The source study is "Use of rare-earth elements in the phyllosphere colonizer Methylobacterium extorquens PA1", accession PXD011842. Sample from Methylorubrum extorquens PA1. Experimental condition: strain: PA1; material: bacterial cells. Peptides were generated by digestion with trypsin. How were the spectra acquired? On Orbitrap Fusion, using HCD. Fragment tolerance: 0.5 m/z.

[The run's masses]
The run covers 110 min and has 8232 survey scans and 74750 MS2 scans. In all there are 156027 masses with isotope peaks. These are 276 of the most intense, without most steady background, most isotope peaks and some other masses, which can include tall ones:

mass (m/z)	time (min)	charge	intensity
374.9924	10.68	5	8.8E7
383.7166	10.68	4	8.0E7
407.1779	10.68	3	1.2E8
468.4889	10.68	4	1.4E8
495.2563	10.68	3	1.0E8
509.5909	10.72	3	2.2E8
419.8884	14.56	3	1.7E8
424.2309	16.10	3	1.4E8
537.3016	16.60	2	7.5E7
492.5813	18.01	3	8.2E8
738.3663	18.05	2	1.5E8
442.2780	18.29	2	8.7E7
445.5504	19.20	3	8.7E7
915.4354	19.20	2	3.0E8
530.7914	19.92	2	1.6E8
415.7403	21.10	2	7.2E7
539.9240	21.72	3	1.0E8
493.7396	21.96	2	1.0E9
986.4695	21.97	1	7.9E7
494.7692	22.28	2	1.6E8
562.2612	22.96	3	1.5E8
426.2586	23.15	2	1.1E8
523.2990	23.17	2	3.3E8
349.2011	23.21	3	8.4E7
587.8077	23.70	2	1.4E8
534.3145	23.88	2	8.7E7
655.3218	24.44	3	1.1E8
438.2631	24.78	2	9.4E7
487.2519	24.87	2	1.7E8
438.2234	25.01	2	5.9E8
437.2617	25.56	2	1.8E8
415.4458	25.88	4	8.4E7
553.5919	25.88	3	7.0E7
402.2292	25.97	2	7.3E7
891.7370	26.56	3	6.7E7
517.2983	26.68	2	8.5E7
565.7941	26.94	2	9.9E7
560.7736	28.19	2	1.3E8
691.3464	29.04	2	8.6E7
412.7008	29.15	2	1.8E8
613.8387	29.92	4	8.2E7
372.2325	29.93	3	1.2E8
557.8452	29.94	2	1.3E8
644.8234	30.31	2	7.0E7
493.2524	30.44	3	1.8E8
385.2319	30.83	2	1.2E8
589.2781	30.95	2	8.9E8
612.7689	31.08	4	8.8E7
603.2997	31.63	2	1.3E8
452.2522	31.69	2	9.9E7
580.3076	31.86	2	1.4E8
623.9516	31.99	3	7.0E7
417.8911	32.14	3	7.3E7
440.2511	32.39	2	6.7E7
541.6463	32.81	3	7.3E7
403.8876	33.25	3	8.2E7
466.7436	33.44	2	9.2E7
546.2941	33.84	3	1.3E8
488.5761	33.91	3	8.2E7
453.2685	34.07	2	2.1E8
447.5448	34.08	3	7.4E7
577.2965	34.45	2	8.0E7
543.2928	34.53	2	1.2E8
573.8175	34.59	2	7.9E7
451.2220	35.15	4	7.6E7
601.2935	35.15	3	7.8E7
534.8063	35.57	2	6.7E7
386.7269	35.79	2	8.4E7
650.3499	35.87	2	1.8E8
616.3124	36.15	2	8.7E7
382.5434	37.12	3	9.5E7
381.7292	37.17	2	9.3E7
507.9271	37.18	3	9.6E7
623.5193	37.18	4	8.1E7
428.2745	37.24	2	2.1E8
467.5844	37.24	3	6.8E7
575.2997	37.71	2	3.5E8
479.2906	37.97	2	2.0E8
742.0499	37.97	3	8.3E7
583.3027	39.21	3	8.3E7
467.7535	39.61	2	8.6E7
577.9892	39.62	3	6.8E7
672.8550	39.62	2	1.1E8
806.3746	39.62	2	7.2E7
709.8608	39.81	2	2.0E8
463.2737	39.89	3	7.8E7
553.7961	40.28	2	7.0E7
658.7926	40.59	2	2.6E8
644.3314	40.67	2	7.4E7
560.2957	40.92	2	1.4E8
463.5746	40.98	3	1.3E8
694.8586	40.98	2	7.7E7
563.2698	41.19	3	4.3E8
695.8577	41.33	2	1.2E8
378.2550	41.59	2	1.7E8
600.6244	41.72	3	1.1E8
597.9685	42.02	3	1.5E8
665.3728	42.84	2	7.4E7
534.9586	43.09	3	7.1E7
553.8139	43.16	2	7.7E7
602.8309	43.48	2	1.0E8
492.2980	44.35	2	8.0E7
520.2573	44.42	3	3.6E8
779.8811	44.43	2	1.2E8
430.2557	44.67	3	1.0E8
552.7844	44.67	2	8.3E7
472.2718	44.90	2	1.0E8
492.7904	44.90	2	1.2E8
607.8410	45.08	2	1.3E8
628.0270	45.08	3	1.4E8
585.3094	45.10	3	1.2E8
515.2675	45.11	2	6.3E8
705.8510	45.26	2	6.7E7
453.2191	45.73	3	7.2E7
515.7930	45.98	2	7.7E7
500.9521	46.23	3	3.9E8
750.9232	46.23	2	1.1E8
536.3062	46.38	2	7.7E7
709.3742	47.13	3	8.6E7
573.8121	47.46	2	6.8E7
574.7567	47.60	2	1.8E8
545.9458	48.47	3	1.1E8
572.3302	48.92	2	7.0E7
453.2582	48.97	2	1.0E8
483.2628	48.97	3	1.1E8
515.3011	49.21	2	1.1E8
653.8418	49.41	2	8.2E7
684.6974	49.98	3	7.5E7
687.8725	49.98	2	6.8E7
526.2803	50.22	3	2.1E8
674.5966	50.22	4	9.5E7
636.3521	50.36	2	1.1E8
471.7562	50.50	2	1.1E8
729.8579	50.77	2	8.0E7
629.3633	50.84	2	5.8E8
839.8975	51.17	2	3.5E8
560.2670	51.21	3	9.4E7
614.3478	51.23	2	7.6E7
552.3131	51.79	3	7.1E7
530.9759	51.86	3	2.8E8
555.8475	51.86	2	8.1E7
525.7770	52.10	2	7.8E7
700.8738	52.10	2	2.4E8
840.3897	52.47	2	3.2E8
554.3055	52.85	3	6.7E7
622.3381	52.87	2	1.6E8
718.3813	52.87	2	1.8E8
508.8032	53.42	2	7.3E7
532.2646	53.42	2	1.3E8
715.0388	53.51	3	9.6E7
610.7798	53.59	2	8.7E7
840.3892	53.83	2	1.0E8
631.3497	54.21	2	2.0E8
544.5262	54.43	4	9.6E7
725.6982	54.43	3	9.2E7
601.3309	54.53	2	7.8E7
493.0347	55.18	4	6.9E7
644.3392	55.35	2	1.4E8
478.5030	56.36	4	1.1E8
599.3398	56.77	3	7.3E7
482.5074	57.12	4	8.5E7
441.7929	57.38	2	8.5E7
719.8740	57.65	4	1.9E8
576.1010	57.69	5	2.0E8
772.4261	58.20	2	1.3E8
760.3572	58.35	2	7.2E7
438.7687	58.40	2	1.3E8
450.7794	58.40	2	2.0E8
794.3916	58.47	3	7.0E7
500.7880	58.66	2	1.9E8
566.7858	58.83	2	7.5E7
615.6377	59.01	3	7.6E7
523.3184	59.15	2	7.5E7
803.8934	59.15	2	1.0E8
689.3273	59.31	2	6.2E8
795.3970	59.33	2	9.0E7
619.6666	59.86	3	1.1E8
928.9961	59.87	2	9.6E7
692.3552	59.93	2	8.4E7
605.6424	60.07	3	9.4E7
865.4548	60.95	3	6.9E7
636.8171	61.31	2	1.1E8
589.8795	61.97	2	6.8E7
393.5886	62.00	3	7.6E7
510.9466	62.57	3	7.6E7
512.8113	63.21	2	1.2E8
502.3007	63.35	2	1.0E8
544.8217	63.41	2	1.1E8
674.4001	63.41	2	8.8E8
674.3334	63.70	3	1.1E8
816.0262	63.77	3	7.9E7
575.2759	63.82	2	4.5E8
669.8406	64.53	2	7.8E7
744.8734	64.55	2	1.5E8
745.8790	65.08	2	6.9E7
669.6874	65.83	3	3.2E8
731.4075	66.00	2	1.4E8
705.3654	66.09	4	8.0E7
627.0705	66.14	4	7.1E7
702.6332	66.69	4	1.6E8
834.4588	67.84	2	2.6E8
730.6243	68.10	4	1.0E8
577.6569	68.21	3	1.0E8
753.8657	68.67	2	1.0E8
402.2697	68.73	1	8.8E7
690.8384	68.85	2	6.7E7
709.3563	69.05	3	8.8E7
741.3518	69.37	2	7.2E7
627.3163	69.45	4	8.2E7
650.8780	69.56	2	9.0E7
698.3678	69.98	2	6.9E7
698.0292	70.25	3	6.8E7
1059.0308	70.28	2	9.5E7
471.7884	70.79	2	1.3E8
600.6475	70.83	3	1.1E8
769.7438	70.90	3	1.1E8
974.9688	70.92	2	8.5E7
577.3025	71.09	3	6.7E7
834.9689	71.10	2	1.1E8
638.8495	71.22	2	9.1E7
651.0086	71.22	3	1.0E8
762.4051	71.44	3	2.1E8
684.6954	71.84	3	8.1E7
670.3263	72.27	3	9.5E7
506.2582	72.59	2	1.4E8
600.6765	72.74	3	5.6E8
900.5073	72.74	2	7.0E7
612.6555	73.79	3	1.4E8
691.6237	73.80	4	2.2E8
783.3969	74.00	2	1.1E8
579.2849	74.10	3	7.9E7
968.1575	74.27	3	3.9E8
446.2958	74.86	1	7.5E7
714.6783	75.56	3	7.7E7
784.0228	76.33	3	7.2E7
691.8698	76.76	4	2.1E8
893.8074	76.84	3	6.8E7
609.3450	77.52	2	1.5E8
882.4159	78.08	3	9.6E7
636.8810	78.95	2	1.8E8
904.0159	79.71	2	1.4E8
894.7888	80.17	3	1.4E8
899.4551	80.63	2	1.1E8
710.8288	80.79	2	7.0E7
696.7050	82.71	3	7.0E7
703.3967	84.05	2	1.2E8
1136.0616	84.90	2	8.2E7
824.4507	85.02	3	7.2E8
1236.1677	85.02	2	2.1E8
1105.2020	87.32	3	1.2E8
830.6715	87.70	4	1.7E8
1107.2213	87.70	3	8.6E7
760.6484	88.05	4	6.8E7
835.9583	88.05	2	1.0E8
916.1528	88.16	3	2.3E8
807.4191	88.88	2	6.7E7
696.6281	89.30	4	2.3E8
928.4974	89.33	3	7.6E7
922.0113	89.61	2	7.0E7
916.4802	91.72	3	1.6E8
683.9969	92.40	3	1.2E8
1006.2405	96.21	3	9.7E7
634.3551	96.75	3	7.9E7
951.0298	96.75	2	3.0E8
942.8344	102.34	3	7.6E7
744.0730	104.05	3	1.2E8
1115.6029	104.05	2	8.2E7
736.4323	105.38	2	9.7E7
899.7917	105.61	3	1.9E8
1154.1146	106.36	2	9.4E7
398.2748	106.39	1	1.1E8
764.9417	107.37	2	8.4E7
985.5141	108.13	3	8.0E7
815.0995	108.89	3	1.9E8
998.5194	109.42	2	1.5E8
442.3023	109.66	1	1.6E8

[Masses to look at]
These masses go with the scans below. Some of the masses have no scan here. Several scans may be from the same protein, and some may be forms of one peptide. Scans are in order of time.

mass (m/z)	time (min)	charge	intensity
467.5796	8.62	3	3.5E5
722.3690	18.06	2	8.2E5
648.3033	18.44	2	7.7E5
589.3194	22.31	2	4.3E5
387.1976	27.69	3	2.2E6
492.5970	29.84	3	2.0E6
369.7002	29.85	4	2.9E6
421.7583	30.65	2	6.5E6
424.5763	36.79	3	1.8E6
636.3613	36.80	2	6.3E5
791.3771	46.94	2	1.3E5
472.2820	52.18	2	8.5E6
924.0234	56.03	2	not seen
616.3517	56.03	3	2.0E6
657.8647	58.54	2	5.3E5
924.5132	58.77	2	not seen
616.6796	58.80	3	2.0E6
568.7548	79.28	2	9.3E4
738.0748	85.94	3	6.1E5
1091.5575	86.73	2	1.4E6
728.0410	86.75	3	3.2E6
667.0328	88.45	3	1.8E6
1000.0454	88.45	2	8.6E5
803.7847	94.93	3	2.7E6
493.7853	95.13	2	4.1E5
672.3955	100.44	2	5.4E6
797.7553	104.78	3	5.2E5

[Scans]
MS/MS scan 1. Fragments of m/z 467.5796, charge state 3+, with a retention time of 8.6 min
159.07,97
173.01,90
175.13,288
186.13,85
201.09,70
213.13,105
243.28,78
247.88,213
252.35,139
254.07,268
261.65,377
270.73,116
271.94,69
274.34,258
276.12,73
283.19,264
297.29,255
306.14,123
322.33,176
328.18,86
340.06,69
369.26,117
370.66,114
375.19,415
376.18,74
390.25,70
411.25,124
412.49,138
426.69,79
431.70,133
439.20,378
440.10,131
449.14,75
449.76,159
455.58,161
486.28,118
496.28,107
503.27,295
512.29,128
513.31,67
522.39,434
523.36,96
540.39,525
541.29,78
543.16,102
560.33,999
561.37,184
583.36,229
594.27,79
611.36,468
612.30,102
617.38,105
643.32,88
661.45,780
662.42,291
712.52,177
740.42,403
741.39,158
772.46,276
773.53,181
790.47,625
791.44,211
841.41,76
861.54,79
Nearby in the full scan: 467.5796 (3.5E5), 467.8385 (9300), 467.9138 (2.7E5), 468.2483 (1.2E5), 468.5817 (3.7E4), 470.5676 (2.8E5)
Peak labels: 175.13 y1, 274.34 y2, 375.19 y3, 503.27 y4, 252.35 y4 2+, 560.33 y5, 661.45 y6, 790.47 y7, 861.54 y8, 431.70 y8 2+, 254.07 b2, 439.20 b4, 540.39 b5, 270.73 b5 2+, 611.36 b6, 306.14 b6 2+, 740.42 b7, 370.66 b7 2+, 841.41 b8, 449.76 b9 2+, 486.28 y4-NH3, 522.39 b5-H2O, 594.27 b6-NH3, 297.29 b6-H2O 2+, 283.19 a3, 376.18 y3 iso1, 440.10 b4 iso1, 523.36 b5-H2O iso1, 541.29 b5 iso1, 561.37 y5 iso1, 612.30 b6 iso1, 662.42 y6 iso1, 741.39 b7 iso1, 791.44 y7 iso1
Top candidate: RPGQTAETGQTVR
P(correct): 99%
Source protein: UDP-N-acetylglucosamine 1-carboxyvinyltransferase (murA, A9W480, Methylorubrum extorquens)

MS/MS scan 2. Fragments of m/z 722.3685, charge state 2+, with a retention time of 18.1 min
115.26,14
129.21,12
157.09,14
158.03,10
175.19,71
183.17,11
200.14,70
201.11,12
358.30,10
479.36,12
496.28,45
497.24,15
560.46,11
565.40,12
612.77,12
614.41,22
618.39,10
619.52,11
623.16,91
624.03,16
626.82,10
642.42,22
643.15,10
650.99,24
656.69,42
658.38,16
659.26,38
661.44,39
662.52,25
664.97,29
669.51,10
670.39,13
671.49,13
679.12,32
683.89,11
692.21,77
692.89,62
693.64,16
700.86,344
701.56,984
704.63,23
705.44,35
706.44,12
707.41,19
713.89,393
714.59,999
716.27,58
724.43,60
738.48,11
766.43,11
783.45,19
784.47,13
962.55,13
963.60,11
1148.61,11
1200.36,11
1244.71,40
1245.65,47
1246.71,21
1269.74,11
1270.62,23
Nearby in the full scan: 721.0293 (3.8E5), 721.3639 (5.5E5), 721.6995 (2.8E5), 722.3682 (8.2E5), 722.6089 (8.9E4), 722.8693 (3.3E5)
Peak labels: 175.19 y1, 661.44 y6, 1244.71 y12, 623.16 y12 2+, 200.14 b1
Top candidate: [Carbamyl]-RPGQTAETGQTVR
P(correct): 35%
Other contenders: other, probability 65%
Source protein: UDP-N-acetylglucosamine 1-carboxyvinyltransferase (murA, A9W480, Methylorubrum extorquens), if the peptide is right

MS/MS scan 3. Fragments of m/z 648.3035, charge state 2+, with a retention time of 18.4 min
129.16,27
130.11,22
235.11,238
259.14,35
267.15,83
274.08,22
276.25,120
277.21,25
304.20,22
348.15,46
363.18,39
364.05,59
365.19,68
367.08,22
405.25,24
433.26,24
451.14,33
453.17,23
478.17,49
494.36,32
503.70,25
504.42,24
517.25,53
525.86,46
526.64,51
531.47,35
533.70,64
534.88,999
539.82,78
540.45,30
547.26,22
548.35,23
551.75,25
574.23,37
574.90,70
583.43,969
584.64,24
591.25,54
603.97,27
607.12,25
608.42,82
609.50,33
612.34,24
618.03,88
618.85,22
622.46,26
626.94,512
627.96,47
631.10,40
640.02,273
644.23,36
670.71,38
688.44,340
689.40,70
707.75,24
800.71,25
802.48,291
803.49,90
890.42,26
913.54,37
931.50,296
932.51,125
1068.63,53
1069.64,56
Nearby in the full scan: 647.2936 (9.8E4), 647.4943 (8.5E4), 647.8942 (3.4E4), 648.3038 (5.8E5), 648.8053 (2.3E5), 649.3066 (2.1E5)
Peak labels: none
Top candidate: no reliable match

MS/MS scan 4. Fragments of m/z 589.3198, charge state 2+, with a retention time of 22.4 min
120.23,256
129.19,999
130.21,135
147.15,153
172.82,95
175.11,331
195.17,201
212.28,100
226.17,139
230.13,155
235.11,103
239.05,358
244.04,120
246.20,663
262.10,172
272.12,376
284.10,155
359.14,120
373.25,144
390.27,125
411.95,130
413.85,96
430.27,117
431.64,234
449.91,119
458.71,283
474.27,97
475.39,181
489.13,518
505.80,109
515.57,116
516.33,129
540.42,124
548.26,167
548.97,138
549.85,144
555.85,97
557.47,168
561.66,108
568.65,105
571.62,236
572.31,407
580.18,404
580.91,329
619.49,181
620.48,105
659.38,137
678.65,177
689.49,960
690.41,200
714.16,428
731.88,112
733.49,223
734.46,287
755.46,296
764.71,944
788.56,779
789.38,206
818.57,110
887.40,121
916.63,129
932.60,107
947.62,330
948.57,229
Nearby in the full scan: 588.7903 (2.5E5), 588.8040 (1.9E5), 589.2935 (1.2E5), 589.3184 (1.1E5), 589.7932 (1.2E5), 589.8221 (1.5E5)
Peak labels: 175.11 y1, 764.71 y7, 230.13 b2, 212.28 b2-H2O, 580.18 parent-H2O 2+, 120.23 imm(F)
Top candidate: QTSPGSFGKLR
P(correct): 35%
Other contenders: other, probability 65%
Source protein: Uncharacterized protein (TK0001_4121, A0A2N9ATV1, Methylorubrum extorquens), if the peptide is right

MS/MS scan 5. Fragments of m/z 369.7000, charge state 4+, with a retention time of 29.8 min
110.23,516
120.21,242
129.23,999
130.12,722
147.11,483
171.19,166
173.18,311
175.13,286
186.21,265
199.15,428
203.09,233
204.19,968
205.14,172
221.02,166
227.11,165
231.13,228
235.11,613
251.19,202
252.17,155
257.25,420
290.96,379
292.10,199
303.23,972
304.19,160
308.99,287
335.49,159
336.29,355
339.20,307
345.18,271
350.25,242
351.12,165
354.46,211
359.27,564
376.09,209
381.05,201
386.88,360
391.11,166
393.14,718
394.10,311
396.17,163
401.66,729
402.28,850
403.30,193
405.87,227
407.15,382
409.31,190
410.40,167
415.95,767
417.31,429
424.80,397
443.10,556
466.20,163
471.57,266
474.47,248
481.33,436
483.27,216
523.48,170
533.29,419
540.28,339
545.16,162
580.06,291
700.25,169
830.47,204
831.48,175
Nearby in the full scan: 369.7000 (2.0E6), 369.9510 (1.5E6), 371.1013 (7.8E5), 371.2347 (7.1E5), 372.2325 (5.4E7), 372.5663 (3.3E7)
Peak labels: 147.11 y1, 204.19 y2, 303.23 y3, 402.28 y4, 533.29 y5, 393.14 y7 2+, 443.10 y8 2+, 540.28 y10 2+, 417.31 y12 3+, 227.11 b2, 199.15 a2, 110.23 imm(H), 403.30 y4 iso1
Top candidate: ILGNHGVDHMVVGK
P(correct): 99%
Source protein: UDP-N-acetylglucosamine 1-carboxyvinyltransferase (murA, A9W480, Methylorubrum extorquens)

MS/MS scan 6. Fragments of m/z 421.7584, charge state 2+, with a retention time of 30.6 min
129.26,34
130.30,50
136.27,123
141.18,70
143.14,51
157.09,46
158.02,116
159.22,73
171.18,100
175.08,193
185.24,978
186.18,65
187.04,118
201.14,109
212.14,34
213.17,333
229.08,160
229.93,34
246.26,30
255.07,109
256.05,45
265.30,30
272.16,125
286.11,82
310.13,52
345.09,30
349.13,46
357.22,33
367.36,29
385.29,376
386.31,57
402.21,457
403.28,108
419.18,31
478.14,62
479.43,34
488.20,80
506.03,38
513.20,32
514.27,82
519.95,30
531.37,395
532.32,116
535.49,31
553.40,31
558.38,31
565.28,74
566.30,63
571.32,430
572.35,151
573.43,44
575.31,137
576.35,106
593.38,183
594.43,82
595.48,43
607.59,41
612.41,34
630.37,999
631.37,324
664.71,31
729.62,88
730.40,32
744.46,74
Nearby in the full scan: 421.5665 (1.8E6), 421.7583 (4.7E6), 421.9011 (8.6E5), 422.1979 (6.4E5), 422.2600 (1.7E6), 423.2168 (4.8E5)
Peak labels: 175.08 y1, 246.26 y2, 402.21 y4, 531.37 y5, 630.37 y6, 213.17 b2, 157.09 y1-H2O, 158.02 y1-NH3, 229.08 y2-NH3, 513.20 y5-H2O, 514.27 y5-NH3, 612.41 y6-H2O, 185.24 a2, 403.28 y4 iso1, 532.32 y5 iso1, 631.37 y6 iso1
Top candidate: IVVEGVAR
P(correct): 99%
Source protein: UDP-N-acetylglucosamine 1-carboxyvinyltransferase (murA, A9W480, Methylorubrum extorquens)

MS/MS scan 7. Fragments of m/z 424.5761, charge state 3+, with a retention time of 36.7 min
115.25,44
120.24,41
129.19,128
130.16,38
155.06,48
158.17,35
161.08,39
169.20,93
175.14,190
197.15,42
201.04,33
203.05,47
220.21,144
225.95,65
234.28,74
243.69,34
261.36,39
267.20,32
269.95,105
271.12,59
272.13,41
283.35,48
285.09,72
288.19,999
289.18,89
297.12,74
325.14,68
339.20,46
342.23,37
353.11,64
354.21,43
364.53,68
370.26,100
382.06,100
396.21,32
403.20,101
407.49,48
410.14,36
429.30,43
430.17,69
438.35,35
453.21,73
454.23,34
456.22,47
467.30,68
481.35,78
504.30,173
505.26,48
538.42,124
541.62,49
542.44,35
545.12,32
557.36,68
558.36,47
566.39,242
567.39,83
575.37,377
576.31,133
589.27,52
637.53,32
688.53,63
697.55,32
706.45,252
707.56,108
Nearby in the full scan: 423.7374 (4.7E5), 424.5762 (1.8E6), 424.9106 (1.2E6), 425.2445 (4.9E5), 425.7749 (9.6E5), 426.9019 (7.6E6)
Peak labels: 175.14 y1, 288.19 y2, 403.20 y3, 504.30 y4, 575.37 y5, 706.45 y6, 370.26 b4, 467.30 b5, 566.39 b6, 557.36 y5-H2O, 505.26 y4 iso1, 567.39 b6 iso1, 576.31 y5 iso1, 707.56 y6 iso1
Top candidate: LKGAPVMATDLR
P(correct): 99%
Source protein: UDP-N-acetylglucosamine 1-carboxyvinyltransferase (murA, A9W480, Methylorubrum extorquens)

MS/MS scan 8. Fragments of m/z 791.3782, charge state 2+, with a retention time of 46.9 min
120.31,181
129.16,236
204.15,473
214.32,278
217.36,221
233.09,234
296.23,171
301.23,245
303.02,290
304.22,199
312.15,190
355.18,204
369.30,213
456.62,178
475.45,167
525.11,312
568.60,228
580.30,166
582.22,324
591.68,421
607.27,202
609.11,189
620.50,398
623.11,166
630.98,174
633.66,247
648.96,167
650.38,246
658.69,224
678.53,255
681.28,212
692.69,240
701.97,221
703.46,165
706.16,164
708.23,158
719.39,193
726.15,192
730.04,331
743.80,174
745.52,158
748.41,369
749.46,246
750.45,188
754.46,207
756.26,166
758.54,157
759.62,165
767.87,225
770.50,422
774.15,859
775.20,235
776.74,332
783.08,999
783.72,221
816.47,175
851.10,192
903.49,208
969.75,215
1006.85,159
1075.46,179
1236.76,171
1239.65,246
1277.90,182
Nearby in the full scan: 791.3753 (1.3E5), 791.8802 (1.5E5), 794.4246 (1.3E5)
Peak labels: 312.15 y2, 525.11 y4, 726.15 y14 2+
Top candidate: MQMLGGSGAHSGRHR
P(correct): 90%
Source protein: Uncharacterized protein (BK022_19895, A0A1S1P214, Methylorubrum extorquens)

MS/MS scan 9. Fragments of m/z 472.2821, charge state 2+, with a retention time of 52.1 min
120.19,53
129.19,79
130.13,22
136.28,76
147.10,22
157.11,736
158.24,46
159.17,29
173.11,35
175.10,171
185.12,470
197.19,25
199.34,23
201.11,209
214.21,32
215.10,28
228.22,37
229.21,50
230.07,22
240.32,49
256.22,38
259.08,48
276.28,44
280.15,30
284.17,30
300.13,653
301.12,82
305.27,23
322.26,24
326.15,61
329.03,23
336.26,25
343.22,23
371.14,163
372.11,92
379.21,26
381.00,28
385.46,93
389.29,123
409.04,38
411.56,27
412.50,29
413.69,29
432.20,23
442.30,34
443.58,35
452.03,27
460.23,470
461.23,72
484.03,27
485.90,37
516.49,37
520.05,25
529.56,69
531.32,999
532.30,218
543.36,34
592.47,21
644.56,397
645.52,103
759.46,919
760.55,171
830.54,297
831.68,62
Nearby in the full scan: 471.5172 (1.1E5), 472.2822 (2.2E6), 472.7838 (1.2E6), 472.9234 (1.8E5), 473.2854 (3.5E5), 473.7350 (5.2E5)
Peak labels: 175.10 y1, 276.28 y2, 389.29 y3, 460.23 y4, 531.32 y5, 644.56 y6, 759.46 y7, 830.54 y8, 185.12 b2, 300.13 b3, 442.30 y4-H2O, 157.11 a2 or y1-H2O, 371.14 y3-H2O or y7-H2O 2+, 461.23 y4 iso1, 532.30 y5 iso1, 645.52 y6 iso1, 760.55 y7 iso1, 831.68 y8 iso1
Top candidate: LADIAALTR
P(correct): 99%
Source protein: UDP-N-acetylglucosamine 1-carboxyvinyltransferase (murA, A9W480, Methylorubrum extorquens)

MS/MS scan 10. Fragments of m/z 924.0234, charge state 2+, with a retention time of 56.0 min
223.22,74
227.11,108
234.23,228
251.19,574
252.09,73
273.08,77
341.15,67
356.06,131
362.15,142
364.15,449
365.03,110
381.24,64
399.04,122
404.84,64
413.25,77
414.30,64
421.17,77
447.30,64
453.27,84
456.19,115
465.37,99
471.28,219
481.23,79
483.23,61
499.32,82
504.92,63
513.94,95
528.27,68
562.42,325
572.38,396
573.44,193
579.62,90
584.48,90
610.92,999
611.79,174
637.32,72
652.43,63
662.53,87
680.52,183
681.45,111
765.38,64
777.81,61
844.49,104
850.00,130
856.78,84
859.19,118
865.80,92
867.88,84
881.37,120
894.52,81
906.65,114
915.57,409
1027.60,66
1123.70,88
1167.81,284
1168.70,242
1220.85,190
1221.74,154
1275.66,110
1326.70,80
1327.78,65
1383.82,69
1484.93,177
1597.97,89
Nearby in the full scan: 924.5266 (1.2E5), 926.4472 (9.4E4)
Peak labels: 362.15 y4, 572.38 y6, 1167.81 y12, 584.48 y12 2+, 867.88 y18 2+, 251.19 b2, 364.15 b3, 465.37 b4, 680.52 b7, 1275.66 b13, 413.25 y9-H2O 2+, 447.30 b4-H2O, 662.53 b7-H2O, 223.22 a2, 652.43 a7, 365.03 b3 iso1, 573.44 y6 iso1, 1168.70 y12 iso1
Top candidate: IHITGGTPLNGTIPISGAK
P(correct): 99%
Source protein: UDP-N-acetylglucosamine 1-carboxyvinyltransferase (murA, A9W480, Methylorubrum extorquens)

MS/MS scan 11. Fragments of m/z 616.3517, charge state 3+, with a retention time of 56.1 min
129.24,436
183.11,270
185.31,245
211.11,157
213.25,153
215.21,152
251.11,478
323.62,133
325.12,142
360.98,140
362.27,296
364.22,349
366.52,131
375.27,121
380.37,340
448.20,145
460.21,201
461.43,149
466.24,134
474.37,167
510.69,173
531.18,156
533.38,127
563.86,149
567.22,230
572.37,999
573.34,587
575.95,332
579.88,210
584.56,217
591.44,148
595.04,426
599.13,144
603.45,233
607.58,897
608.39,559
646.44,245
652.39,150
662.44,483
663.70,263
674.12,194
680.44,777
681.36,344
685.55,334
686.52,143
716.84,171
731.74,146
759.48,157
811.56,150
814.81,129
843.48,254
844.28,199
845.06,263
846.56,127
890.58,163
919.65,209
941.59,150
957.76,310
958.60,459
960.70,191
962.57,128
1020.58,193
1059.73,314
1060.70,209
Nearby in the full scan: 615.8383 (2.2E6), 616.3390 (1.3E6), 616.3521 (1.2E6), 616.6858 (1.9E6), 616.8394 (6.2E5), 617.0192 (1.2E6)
Same neutral mass as scan 10, at another charge and at about the same time. The peaks in common include scan 10's b2, b3, b7, y4, y6 and y12 2+.
Peak labels: 362.27 y4, 572.37 y6, 685.55 y7, 843.48 y9, 957.76 y10, 584.56 y12 2+, 663.70 y14 2+, 251.11 b2, 364.22 b3, 680.44 b7, 890.58 b9, 129.24 y1-H2O, 662.44 b7-H2O, 759.48 b8-H2O, 681.36 b7 iso1, 686.52 y7 iso1
Top candidate: IHITGGTPLNGTIPISGAK
P(correct): 99%
Source protein: UDP-N-acetylglucosamine 1-carboxyvinyltransferase (murA, A9W480, Methylorubrum extorquens)

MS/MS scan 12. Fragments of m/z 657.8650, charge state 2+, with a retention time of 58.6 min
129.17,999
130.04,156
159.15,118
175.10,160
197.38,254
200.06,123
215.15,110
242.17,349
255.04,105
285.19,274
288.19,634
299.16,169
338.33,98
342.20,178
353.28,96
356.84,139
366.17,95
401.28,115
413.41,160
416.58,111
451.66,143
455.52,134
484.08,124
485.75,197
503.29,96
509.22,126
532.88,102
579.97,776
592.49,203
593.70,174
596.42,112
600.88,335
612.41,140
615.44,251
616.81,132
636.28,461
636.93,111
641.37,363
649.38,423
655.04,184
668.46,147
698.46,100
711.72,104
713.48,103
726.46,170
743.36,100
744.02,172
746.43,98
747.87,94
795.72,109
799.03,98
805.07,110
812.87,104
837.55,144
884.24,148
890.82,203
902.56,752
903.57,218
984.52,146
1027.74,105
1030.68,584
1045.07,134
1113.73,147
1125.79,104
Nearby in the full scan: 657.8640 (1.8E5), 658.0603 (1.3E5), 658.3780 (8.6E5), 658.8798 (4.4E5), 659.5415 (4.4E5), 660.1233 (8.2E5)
Peak labels: 175.10 y1, 288.19 y2, 902.56 y8, 1030.68 y10, 579.97 y11 2+, 285.19 b2, 342.20 b3, 129.17 a1, 903.57 y8 iso1
Top candidate: [Carbamyl]-LKGAPVMATDLR
P(correct): 75%
Other contenders: LK[Carbamyl]GAPVMATDLR, probability 10%; other, probability 15%
The site of the modification is ambiguous.
Source protein: UDP-N-acetylglucosamine 1-carboxyvinyltransferase (murA, A9W480, Methylorubrum extorquens)

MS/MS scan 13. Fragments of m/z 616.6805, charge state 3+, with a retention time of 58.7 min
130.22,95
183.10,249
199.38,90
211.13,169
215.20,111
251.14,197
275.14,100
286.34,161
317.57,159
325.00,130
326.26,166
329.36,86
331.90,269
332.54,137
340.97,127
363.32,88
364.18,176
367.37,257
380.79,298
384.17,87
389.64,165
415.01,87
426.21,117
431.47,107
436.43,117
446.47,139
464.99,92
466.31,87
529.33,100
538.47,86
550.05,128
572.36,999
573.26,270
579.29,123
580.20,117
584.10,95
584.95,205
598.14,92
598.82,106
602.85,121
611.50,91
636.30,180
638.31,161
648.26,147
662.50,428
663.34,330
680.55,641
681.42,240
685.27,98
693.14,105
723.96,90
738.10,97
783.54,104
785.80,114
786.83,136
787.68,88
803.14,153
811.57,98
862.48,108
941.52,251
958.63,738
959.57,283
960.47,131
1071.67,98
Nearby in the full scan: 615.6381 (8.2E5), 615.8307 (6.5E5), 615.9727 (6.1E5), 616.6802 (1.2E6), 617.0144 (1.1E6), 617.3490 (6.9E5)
Relative to scan 11, this peptide measures about 0.99 Da heavier. The peaks in common include that scan's b2, b3, b7, y6, y7 and y12 2+.
Peak labels: 275.14 y3, 572.36 y6, 685.27 y7, 958.63 y10, 1071.67 y11, 584.95 y12 2+, 251.14 b2, 364.18 b3, 680.55 b7, 340.97 b7 2+, 662.50 b7-H2O, 579.29 b6 or y18 3+, 573.26 y6 iso1, 681.42 b7 iso1, 959.57 y10 iso1
Top candidate: IHITGGTPLN[Deamidated]GTIPISGAK
P(correct): 90%
Source protein: UDP-N-acetylglucosamine 1-carboxyvinyltransferase (murA, A9W480, Methylorubrum extorquens)

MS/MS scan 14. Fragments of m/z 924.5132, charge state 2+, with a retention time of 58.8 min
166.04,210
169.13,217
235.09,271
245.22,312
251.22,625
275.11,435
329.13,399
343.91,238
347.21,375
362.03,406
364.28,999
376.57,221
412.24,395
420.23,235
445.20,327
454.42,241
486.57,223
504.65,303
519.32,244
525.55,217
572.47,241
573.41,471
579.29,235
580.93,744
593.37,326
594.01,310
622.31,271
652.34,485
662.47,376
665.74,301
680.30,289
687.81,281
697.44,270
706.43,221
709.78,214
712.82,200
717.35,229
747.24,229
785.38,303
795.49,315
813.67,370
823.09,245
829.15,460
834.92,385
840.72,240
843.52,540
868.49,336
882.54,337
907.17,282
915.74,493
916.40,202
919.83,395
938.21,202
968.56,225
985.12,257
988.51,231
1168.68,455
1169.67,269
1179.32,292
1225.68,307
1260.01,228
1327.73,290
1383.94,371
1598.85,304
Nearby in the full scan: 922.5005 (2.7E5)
The same neutral mass as scan 13, at another charge and at about the same time. Shared peaks include that scan's b2, b3, b7, y3 and y6.
Peak labels: 275.11 y3, 572.47 y6, 843.52 y9, 1168.68 y12, 1383.94 y15, 251.22 b2, 364.28 b3, 579.29 b6, 680.30 b7, 662.47 b7-H2O, 988.51 b10-NH3, 915.74 parent-H2O 2+, 1169.67 y12 iso1
Top candidate: IHITGGTPLN[Deamidated]GTIPISGAK
P(correct): 95%
Source protein: UDP-N-acetylglucosamine 1-carboxyvinyltransferase (murA, A9W480, Methylorubrum extorquens)

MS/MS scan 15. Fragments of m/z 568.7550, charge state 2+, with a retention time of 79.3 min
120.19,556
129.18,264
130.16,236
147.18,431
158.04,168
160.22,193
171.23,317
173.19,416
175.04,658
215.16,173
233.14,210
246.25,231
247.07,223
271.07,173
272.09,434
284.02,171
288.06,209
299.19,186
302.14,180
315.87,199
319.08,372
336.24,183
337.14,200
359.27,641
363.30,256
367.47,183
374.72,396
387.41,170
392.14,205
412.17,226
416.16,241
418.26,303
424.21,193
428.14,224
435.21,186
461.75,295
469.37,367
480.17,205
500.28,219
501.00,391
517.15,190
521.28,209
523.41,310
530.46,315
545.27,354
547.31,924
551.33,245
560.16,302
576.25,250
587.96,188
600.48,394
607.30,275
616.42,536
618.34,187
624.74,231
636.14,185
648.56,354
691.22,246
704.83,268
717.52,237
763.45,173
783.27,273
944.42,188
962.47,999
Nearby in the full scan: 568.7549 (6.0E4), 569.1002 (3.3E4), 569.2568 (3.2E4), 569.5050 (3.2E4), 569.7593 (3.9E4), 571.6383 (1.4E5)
Peak labels: none
Top candidate: no reliable match

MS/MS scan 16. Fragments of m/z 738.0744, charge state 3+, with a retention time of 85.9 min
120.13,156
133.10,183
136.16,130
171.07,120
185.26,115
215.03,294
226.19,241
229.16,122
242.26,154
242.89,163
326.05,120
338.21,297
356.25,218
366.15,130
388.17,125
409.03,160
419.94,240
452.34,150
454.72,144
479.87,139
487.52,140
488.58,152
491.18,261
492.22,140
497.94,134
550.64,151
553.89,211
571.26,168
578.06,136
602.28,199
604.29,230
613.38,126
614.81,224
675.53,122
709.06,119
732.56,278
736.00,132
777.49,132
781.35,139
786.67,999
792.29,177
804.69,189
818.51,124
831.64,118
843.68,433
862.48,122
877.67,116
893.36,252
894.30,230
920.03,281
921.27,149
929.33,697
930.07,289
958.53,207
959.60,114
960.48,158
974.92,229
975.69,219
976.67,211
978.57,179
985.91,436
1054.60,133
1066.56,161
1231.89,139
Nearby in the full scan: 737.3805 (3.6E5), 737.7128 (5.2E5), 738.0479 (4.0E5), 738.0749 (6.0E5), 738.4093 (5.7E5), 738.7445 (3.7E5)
Peak labels: 491.18 y5, 604.29 y6, 675.53 y7, 958.53 y9, 479.87 y9 2+, 614.81 y11 2+, 736.00 y13 2+, 786.67 y14 2+, 893.36 y16 2+, 929.33 y17 2+, 985.91 y18 2+, 356.25 b3, 571.26 b10 2+, 215.03 a2 or y2-NH3, 338.21 b3-H2O or y7 2+, 959.60 y9 iso1
Top candidate: ELLATLTENRIPWAIATSGR
P(correct): 99%
Source protein: HAD family hydrolase (BK022_19245, A0A1S1NXI6, Methylorubrum extorquens)

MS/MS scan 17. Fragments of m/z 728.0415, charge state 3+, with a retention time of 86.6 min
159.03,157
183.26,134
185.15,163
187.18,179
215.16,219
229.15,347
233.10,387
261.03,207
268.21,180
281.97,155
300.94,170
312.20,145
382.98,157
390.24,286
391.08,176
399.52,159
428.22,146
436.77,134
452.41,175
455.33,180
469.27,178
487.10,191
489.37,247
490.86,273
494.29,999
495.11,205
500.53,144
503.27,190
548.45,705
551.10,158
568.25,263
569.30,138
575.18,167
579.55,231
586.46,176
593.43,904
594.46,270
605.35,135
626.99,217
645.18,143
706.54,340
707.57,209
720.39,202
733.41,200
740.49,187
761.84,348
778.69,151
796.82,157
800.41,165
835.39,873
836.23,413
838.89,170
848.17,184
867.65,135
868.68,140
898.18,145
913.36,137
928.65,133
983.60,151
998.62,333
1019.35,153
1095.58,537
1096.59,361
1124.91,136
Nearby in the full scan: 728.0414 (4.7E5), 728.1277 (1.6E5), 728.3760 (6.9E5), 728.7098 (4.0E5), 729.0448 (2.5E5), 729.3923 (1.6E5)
Peak labels: 494.29 y4, 593.43 y5, 706.54 y6, 835.39 y7, 998.62 y8, 1095.58 y9, 548.45 y9 2+, 215.16 b2, 487.10 b5, 586.46 b6, 390.24 y3-NH3, 268.21 b3-H2O, 469.27 b5-H2O, 187.18 a2 or b4 2+, 495.11 y4 iso1, 594.46 y5 iso1, 836.23 y7 iso1, 1096.59 y9 iso1
Top candidate: LTASNVIDTTAPYELVSTMR
P(correct): 90%
Source protein: UDP-N-acetylglucosamine 1-carboxyvinyltransferase (murA, A9W480, Methylorubrum extorquens)

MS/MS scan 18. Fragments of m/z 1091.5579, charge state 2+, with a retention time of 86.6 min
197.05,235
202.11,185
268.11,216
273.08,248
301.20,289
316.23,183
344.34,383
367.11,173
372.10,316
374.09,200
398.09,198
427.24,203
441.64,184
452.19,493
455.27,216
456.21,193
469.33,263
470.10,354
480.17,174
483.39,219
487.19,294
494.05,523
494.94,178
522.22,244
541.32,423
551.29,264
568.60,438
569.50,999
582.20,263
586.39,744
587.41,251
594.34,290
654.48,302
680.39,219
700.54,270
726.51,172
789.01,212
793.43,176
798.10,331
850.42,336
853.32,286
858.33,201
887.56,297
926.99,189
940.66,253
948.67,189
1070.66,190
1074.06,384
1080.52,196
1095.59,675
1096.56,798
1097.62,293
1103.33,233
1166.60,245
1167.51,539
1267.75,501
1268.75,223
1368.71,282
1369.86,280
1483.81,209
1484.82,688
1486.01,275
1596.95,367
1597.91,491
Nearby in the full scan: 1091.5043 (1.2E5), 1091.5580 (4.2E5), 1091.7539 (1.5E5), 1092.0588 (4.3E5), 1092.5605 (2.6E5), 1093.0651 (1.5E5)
Same neutral mass as scan 17, in a different charge state and at about the same time. Shared peaks include scan 17's b5, b6, y4 and y9.
Peak labels: 494.05 y4, 1095.59 y9, 1166.60 y10, 1267.75 y11, 1368.71 y12, 1483.81 y13, 1596.95 y14, 487.19 b5, 586.39 b6, 197.05 b2-H2O, 268.11 b3-H2O, 469.33 b5-H2O, 1070.66 b11-NH3, 887.56 a9, 494.94 y4 iso1, 587.41 b6 iso1, 1268.75 y11 iso1, 1369.86 y12 iso1
Top candidate: LTASNVIDTTAPYELVSTMR
P(correct): 90%
Source protein: UDP-N-acetylglucosamine 1-carboxyvinyltransferase (murA, A9W480, Methylorubrum extorquens)

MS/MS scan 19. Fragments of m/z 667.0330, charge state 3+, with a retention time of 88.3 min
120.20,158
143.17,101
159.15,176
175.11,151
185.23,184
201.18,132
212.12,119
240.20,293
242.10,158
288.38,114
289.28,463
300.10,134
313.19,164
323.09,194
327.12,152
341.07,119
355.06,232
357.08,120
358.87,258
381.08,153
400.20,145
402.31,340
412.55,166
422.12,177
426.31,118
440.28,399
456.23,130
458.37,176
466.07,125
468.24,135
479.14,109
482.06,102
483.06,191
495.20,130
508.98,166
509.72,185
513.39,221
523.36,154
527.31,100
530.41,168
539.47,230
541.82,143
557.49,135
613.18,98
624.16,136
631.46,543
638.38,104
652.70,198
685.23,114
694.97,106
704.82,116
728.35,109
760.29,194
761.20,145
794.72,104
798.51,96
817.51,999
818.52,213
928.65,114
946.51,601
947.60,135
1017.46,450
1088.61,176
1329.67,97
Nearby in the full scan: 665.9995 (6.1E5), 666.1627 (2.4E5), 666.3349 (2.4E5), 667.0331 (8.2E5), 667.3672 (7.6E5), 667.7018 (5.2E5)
Peak labels: 175.11 y1, 289.28 y2, 402.31 y3, 530.41 y4, 631.46 y5, 817.51 y7, 946.51 y8, 1017.46 y9, 1088.61 y10, 1329.67 y13, 159.15 b2, 458.37 b5, 557.49 b6, 798.51 b9, 527.31 b12 2+, 685.23 b15 2+, 513.39 y4-NH3, 240.20 b3-H2O, 440.28 b5-H2O, 539.47 b6-H2O, 483.06 b11-H2O 2+, 818.52 y7 iso1, 947.60 y8 iso1
Top candidate: ASVSLVIGALAAEGETQINR
P(correct): 99%
Source protein: UDP-N-acetylglucosamine 1-carboxyvinyltransferase (murA, A9W480, Methylorubrum extorquens)

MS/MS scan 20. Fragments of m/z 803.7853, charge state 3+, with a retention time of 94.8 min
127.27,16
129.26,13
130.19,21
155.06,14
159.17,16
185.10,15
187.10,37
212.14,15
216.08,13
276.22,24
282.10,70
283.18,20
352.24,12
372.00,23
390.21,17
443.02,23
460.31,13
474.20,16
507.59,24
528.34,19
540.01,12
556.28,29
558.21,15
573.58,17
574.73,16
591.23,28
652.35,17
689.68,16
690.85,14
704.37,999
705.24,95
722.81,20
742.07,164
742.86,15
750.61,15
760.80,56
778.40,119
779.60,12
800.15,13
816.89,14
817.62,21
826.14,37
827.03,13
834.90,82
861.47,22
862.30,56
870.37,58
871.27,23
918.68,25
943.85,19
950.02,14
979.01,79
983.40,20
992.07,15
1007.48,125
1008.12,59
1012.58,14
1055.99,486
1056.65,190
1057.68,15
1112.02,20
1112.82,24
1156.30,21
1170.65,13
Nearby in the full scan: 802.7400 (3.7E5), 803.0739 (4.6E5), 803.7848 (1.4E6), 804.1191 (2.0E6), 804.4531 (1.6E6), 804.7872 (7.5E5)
Peak labels: 276.22 y2, 591.23 y5, 704.37 y6, 817.62 y7, 778.40 y14 2+, 834.90 y15 2+, 870.37 y16 2+, 979.01 y18 2+, 1007.48 y19 2+, 1055.99 y20 2+, 1112.02 y21 2+, 187.10 b2, 282.10 b3-H2O, 742.07 y21 3+ or b8, 705.24 y6 iso1
Top candidate: VSLPGGC[Carbamidomethyl]AIGTRPVNLLIMALEK
P(correct): 99%
Source protein: UDP-N-acetylglucosamine 1-carboxyvinyltransferase (murA, A9W480, Methylorubrum extorquens)

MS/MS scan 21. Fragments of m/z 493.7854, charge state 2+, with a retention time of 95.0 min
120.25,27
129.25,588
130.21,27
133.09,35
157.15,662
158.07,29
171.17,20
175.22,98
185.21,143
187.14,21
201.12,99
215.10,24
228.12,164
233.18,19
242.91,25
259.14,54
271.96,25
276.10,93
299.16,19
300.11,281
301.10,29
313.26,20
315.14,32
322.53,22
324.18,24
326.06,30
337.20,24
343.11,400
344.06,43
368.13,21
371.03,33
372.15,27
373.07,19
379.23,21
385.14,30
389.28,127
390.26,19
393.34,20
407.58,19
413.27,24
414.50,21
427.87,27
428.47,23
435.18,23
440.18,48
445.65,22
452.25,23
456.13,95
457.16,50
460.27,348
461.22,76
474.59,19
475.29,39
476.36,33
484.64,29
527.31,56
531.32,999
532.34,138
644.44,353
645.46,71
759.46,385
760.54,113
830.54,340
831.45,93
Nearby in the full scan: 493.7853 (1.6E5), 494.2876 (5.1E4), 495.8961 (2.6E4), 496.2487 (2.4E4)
Relative to scan 9, this peptide measures about 43.01 Da heavier. Recurring here: scan 9's y1, y2, y3, y4, y5, y6, y7 and y8. Shifted by that mass: that scan's b2 to 228.12, b3 to 343.11.
Peak labels: 175.22 y1, 276.10 y2, 389.28 y3, 460.27 y4, 531.32 y5, 644.44 y6, 759.46 y7, 830.54 y8, 157.15 b1, 228.12 b2, 343.11 b3, 456.13 b4, 527.31 b5, 259.14 y2-NH3, 129.25 a1, 315.14 a3, 390.26 y3 iso1, 461.22 y4 iso1, 532.34 y5 iso1, 645.46 y6 iso1, 760.54 y7 iso1, 831.45 y8 iso1
Top candidate: [Carbamyl]-LADIAALTR
P(correct): 90%
Source protein: UDP-N-acetylglucosamine 1-carboxyvinyltransferase (murA, A9W480, Methylorubrum extorquens)

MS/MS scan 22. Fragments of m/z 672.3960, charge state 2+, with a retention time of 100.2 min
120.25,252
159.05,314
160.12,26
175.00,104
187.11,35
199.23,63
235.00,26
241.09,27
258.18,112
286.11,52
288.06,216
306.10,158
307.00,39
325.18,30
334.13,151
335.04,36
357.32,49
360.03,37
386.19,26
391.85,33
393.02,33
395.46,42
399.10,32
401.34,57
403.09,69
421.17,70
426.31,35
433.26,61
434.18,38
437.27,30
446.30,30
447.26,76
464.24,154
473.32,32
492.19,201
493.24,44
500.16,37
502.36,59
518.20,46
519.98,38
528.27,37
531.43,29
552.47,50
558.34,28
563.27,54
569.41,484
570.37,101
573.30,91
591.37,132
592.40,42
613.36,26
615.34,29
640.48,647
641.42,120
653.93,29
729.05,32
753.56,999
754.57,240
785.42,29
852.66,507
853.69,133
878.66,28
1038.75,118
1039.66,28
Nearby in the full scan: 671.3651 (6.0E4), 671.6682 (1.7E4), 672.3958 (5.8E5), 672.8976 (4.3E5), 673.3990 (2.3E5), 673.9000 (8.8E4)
Peak labels: 175.00 y1, 569.41 y5, 640.48 y6, 753.56 y7, 852.66 y8, 1038.75 y9, 519.98 y9 2+, 306.10 b3, 492.19 b4, 591.37 b5, 552.47 y5-NH3, 288.06 b3-H2O, 573.30 b5-H2O, 464.24 a4, 563.27 a5, 120.25 imm(F), 493.24 b4 iso1, 570.37 y5 iso1, 592.40 b5 iso1, 641.42 y6 iso1, 754.57 y7 iso1, 853.69 y8 iso1, 1039.66 y9 iso1
Top candidate: ASFWVIAPLLAR
P(correct): 99%
Source protein: UDP-N-acetylglucosamine 1-carboxyvinyltransferase (murA, A9W480, Methylorubrum extorquens)

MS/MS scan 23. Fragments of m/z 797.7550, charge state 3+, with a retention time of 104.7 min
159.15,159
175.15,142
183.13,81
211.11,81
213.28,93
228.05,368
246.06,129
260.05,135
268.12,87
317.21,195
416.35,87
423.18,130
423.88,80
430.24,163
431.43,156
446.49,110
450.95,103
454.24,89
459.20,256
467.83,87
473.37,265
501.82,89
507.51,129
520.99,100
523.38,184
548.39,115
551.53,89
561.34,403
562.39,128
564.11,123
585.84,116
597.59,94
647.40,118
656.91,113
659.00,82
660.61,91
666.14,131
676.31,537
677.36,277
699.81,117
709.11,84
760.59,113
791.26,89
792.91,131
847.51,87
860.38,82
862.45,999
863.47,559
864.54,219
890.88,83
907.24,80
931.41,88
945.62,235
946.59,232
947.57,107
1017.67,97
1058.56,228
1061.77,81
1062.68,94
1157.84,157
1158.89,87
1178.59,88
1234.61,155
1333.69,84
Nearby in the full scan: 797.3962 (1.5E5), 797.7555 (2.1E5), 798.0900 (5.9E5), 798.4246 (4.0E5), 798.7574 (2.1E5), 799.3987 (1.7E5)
Peak labels: 175.15 y1, 246.06 y2, 317.21 y3, 430.24 y4, 561.34 y5, 676.31 y6, 862.45 y7, 1062.68 y9, 1234.61 y11, 1333.69 y12, 228.05 b2, 423.88 b8 2+, 945.62 b9, 473.37 b9 2+, 1058.56 b10, 1157.84 b11, 709.11 b14 2+, 211.11 b2-NH3, 907.24 b17-H2O 2+, 159.15 imm(W), 562.39 y5 iso1, 677.36 y6 iso1, 863.47 y7 iso1, 1158.89 b11 iso1
Top candidate: LNAPIEHAVIVGDSIWDMLAAR
P(correct): 99%
Source protein: HAD family hydrolase (BK022_19245, A0A1S1NXI6, Methylorubrum extorquens)

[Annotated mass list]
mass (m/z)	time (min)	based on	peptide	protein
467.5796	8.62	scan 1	RPGQTAETGQTVR	murA
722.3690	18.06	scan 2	[Carbamyl]-RPGQTAETGQTVR (only a guess)	murA, if the peptide is right
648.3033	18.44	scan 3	no label	-
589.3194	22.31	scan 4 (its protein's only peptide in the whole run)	QTSPGSFGKLR (only a guess)	Uncharacterized protein (A0A2N9ATV1), if the peptide is right (rests on one peptide)
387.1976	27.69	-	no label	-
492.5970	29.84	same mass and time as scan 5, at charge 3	ILGNHGVDHMVVGK	murA
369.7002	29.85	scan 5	ILGNHGVDHMVVGK	murA
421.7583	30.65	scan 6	IVVEGVAR	murA
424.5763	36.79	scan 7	LKGAPVMATDLR	murA
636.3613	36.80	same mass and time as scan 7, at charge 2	LKGAPVMATDLR	murA
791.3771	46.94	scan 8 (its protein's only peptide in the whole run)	MQMLGGSGAHSGRHR	Uncharacterized protein (A0A1S1P214) (rests on one peptide)
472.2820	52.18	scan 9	LADIAALTR	murA
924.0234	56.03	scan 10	IHITGGTPLNGTIPISGAK	murA
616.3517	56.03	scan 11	IHITGGTPLNGTIPISGAK	murA
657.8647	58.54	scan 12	[Carbamyl]-LKGAPVMATDLR (site uncertain)	murA
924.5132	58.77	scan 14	IHITGGTPLN[Deamidated]GTIPISGAK	murA
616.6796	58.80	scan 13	IHITGGTPLN[Deamidated]GTIPISGAK	murA
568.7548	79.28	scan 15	no label	-
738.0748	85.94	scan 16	ELLATLTENRIPWAIATSGR	HAD family hydrolase (A0A1S1NXI6)
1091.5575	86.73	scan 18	LTASNVIDTTAPYELVSTMR	murA
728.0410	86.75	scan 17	LTASNVIDTTAPYELVSTMR	murA
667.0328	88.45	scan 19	ASVSLVIGALAAEGETQINR	murA
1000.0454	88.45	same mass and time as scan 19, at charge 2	ASVSLVIGALAAEGETQINR	murA
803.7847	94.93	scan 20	VSLPGGC[Carbamidomethyl]AIGTRPVNLLIMALEK	murA
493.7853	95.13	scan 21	[Carbamyl]-LADIAALTR	murA
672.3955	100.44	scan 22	ASFWVIAPLLAR	murA
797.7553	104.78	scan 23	LNAPIEHAVIVGDSIWDMLAAR	HAD family hydrolase (A0A1S1NXI6)

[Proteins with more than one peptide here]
- Scans 1, 5, 6, 7, 9, 10, 11, 12, 13, 14, 17, 18, 19, 20, 21 and 22: 10 peptides of UDP-N-acetylglucosamine 1-carboxyvinyltransferase (murA, A9W480, Methylorubrum extorquens). These scans cover residues 4-22, 47-114, 120-142, 224-231 and 371-402 of its 429 residues. Scan 2 may belong here too.
- Scans 16 and 23: 2 peptides of HAD family hydrolase (BK022_19245, A0A1S1NXI6, Methylorubrum extorquens). These scans cover residues 96-115 and 158-179 of its 224 residues.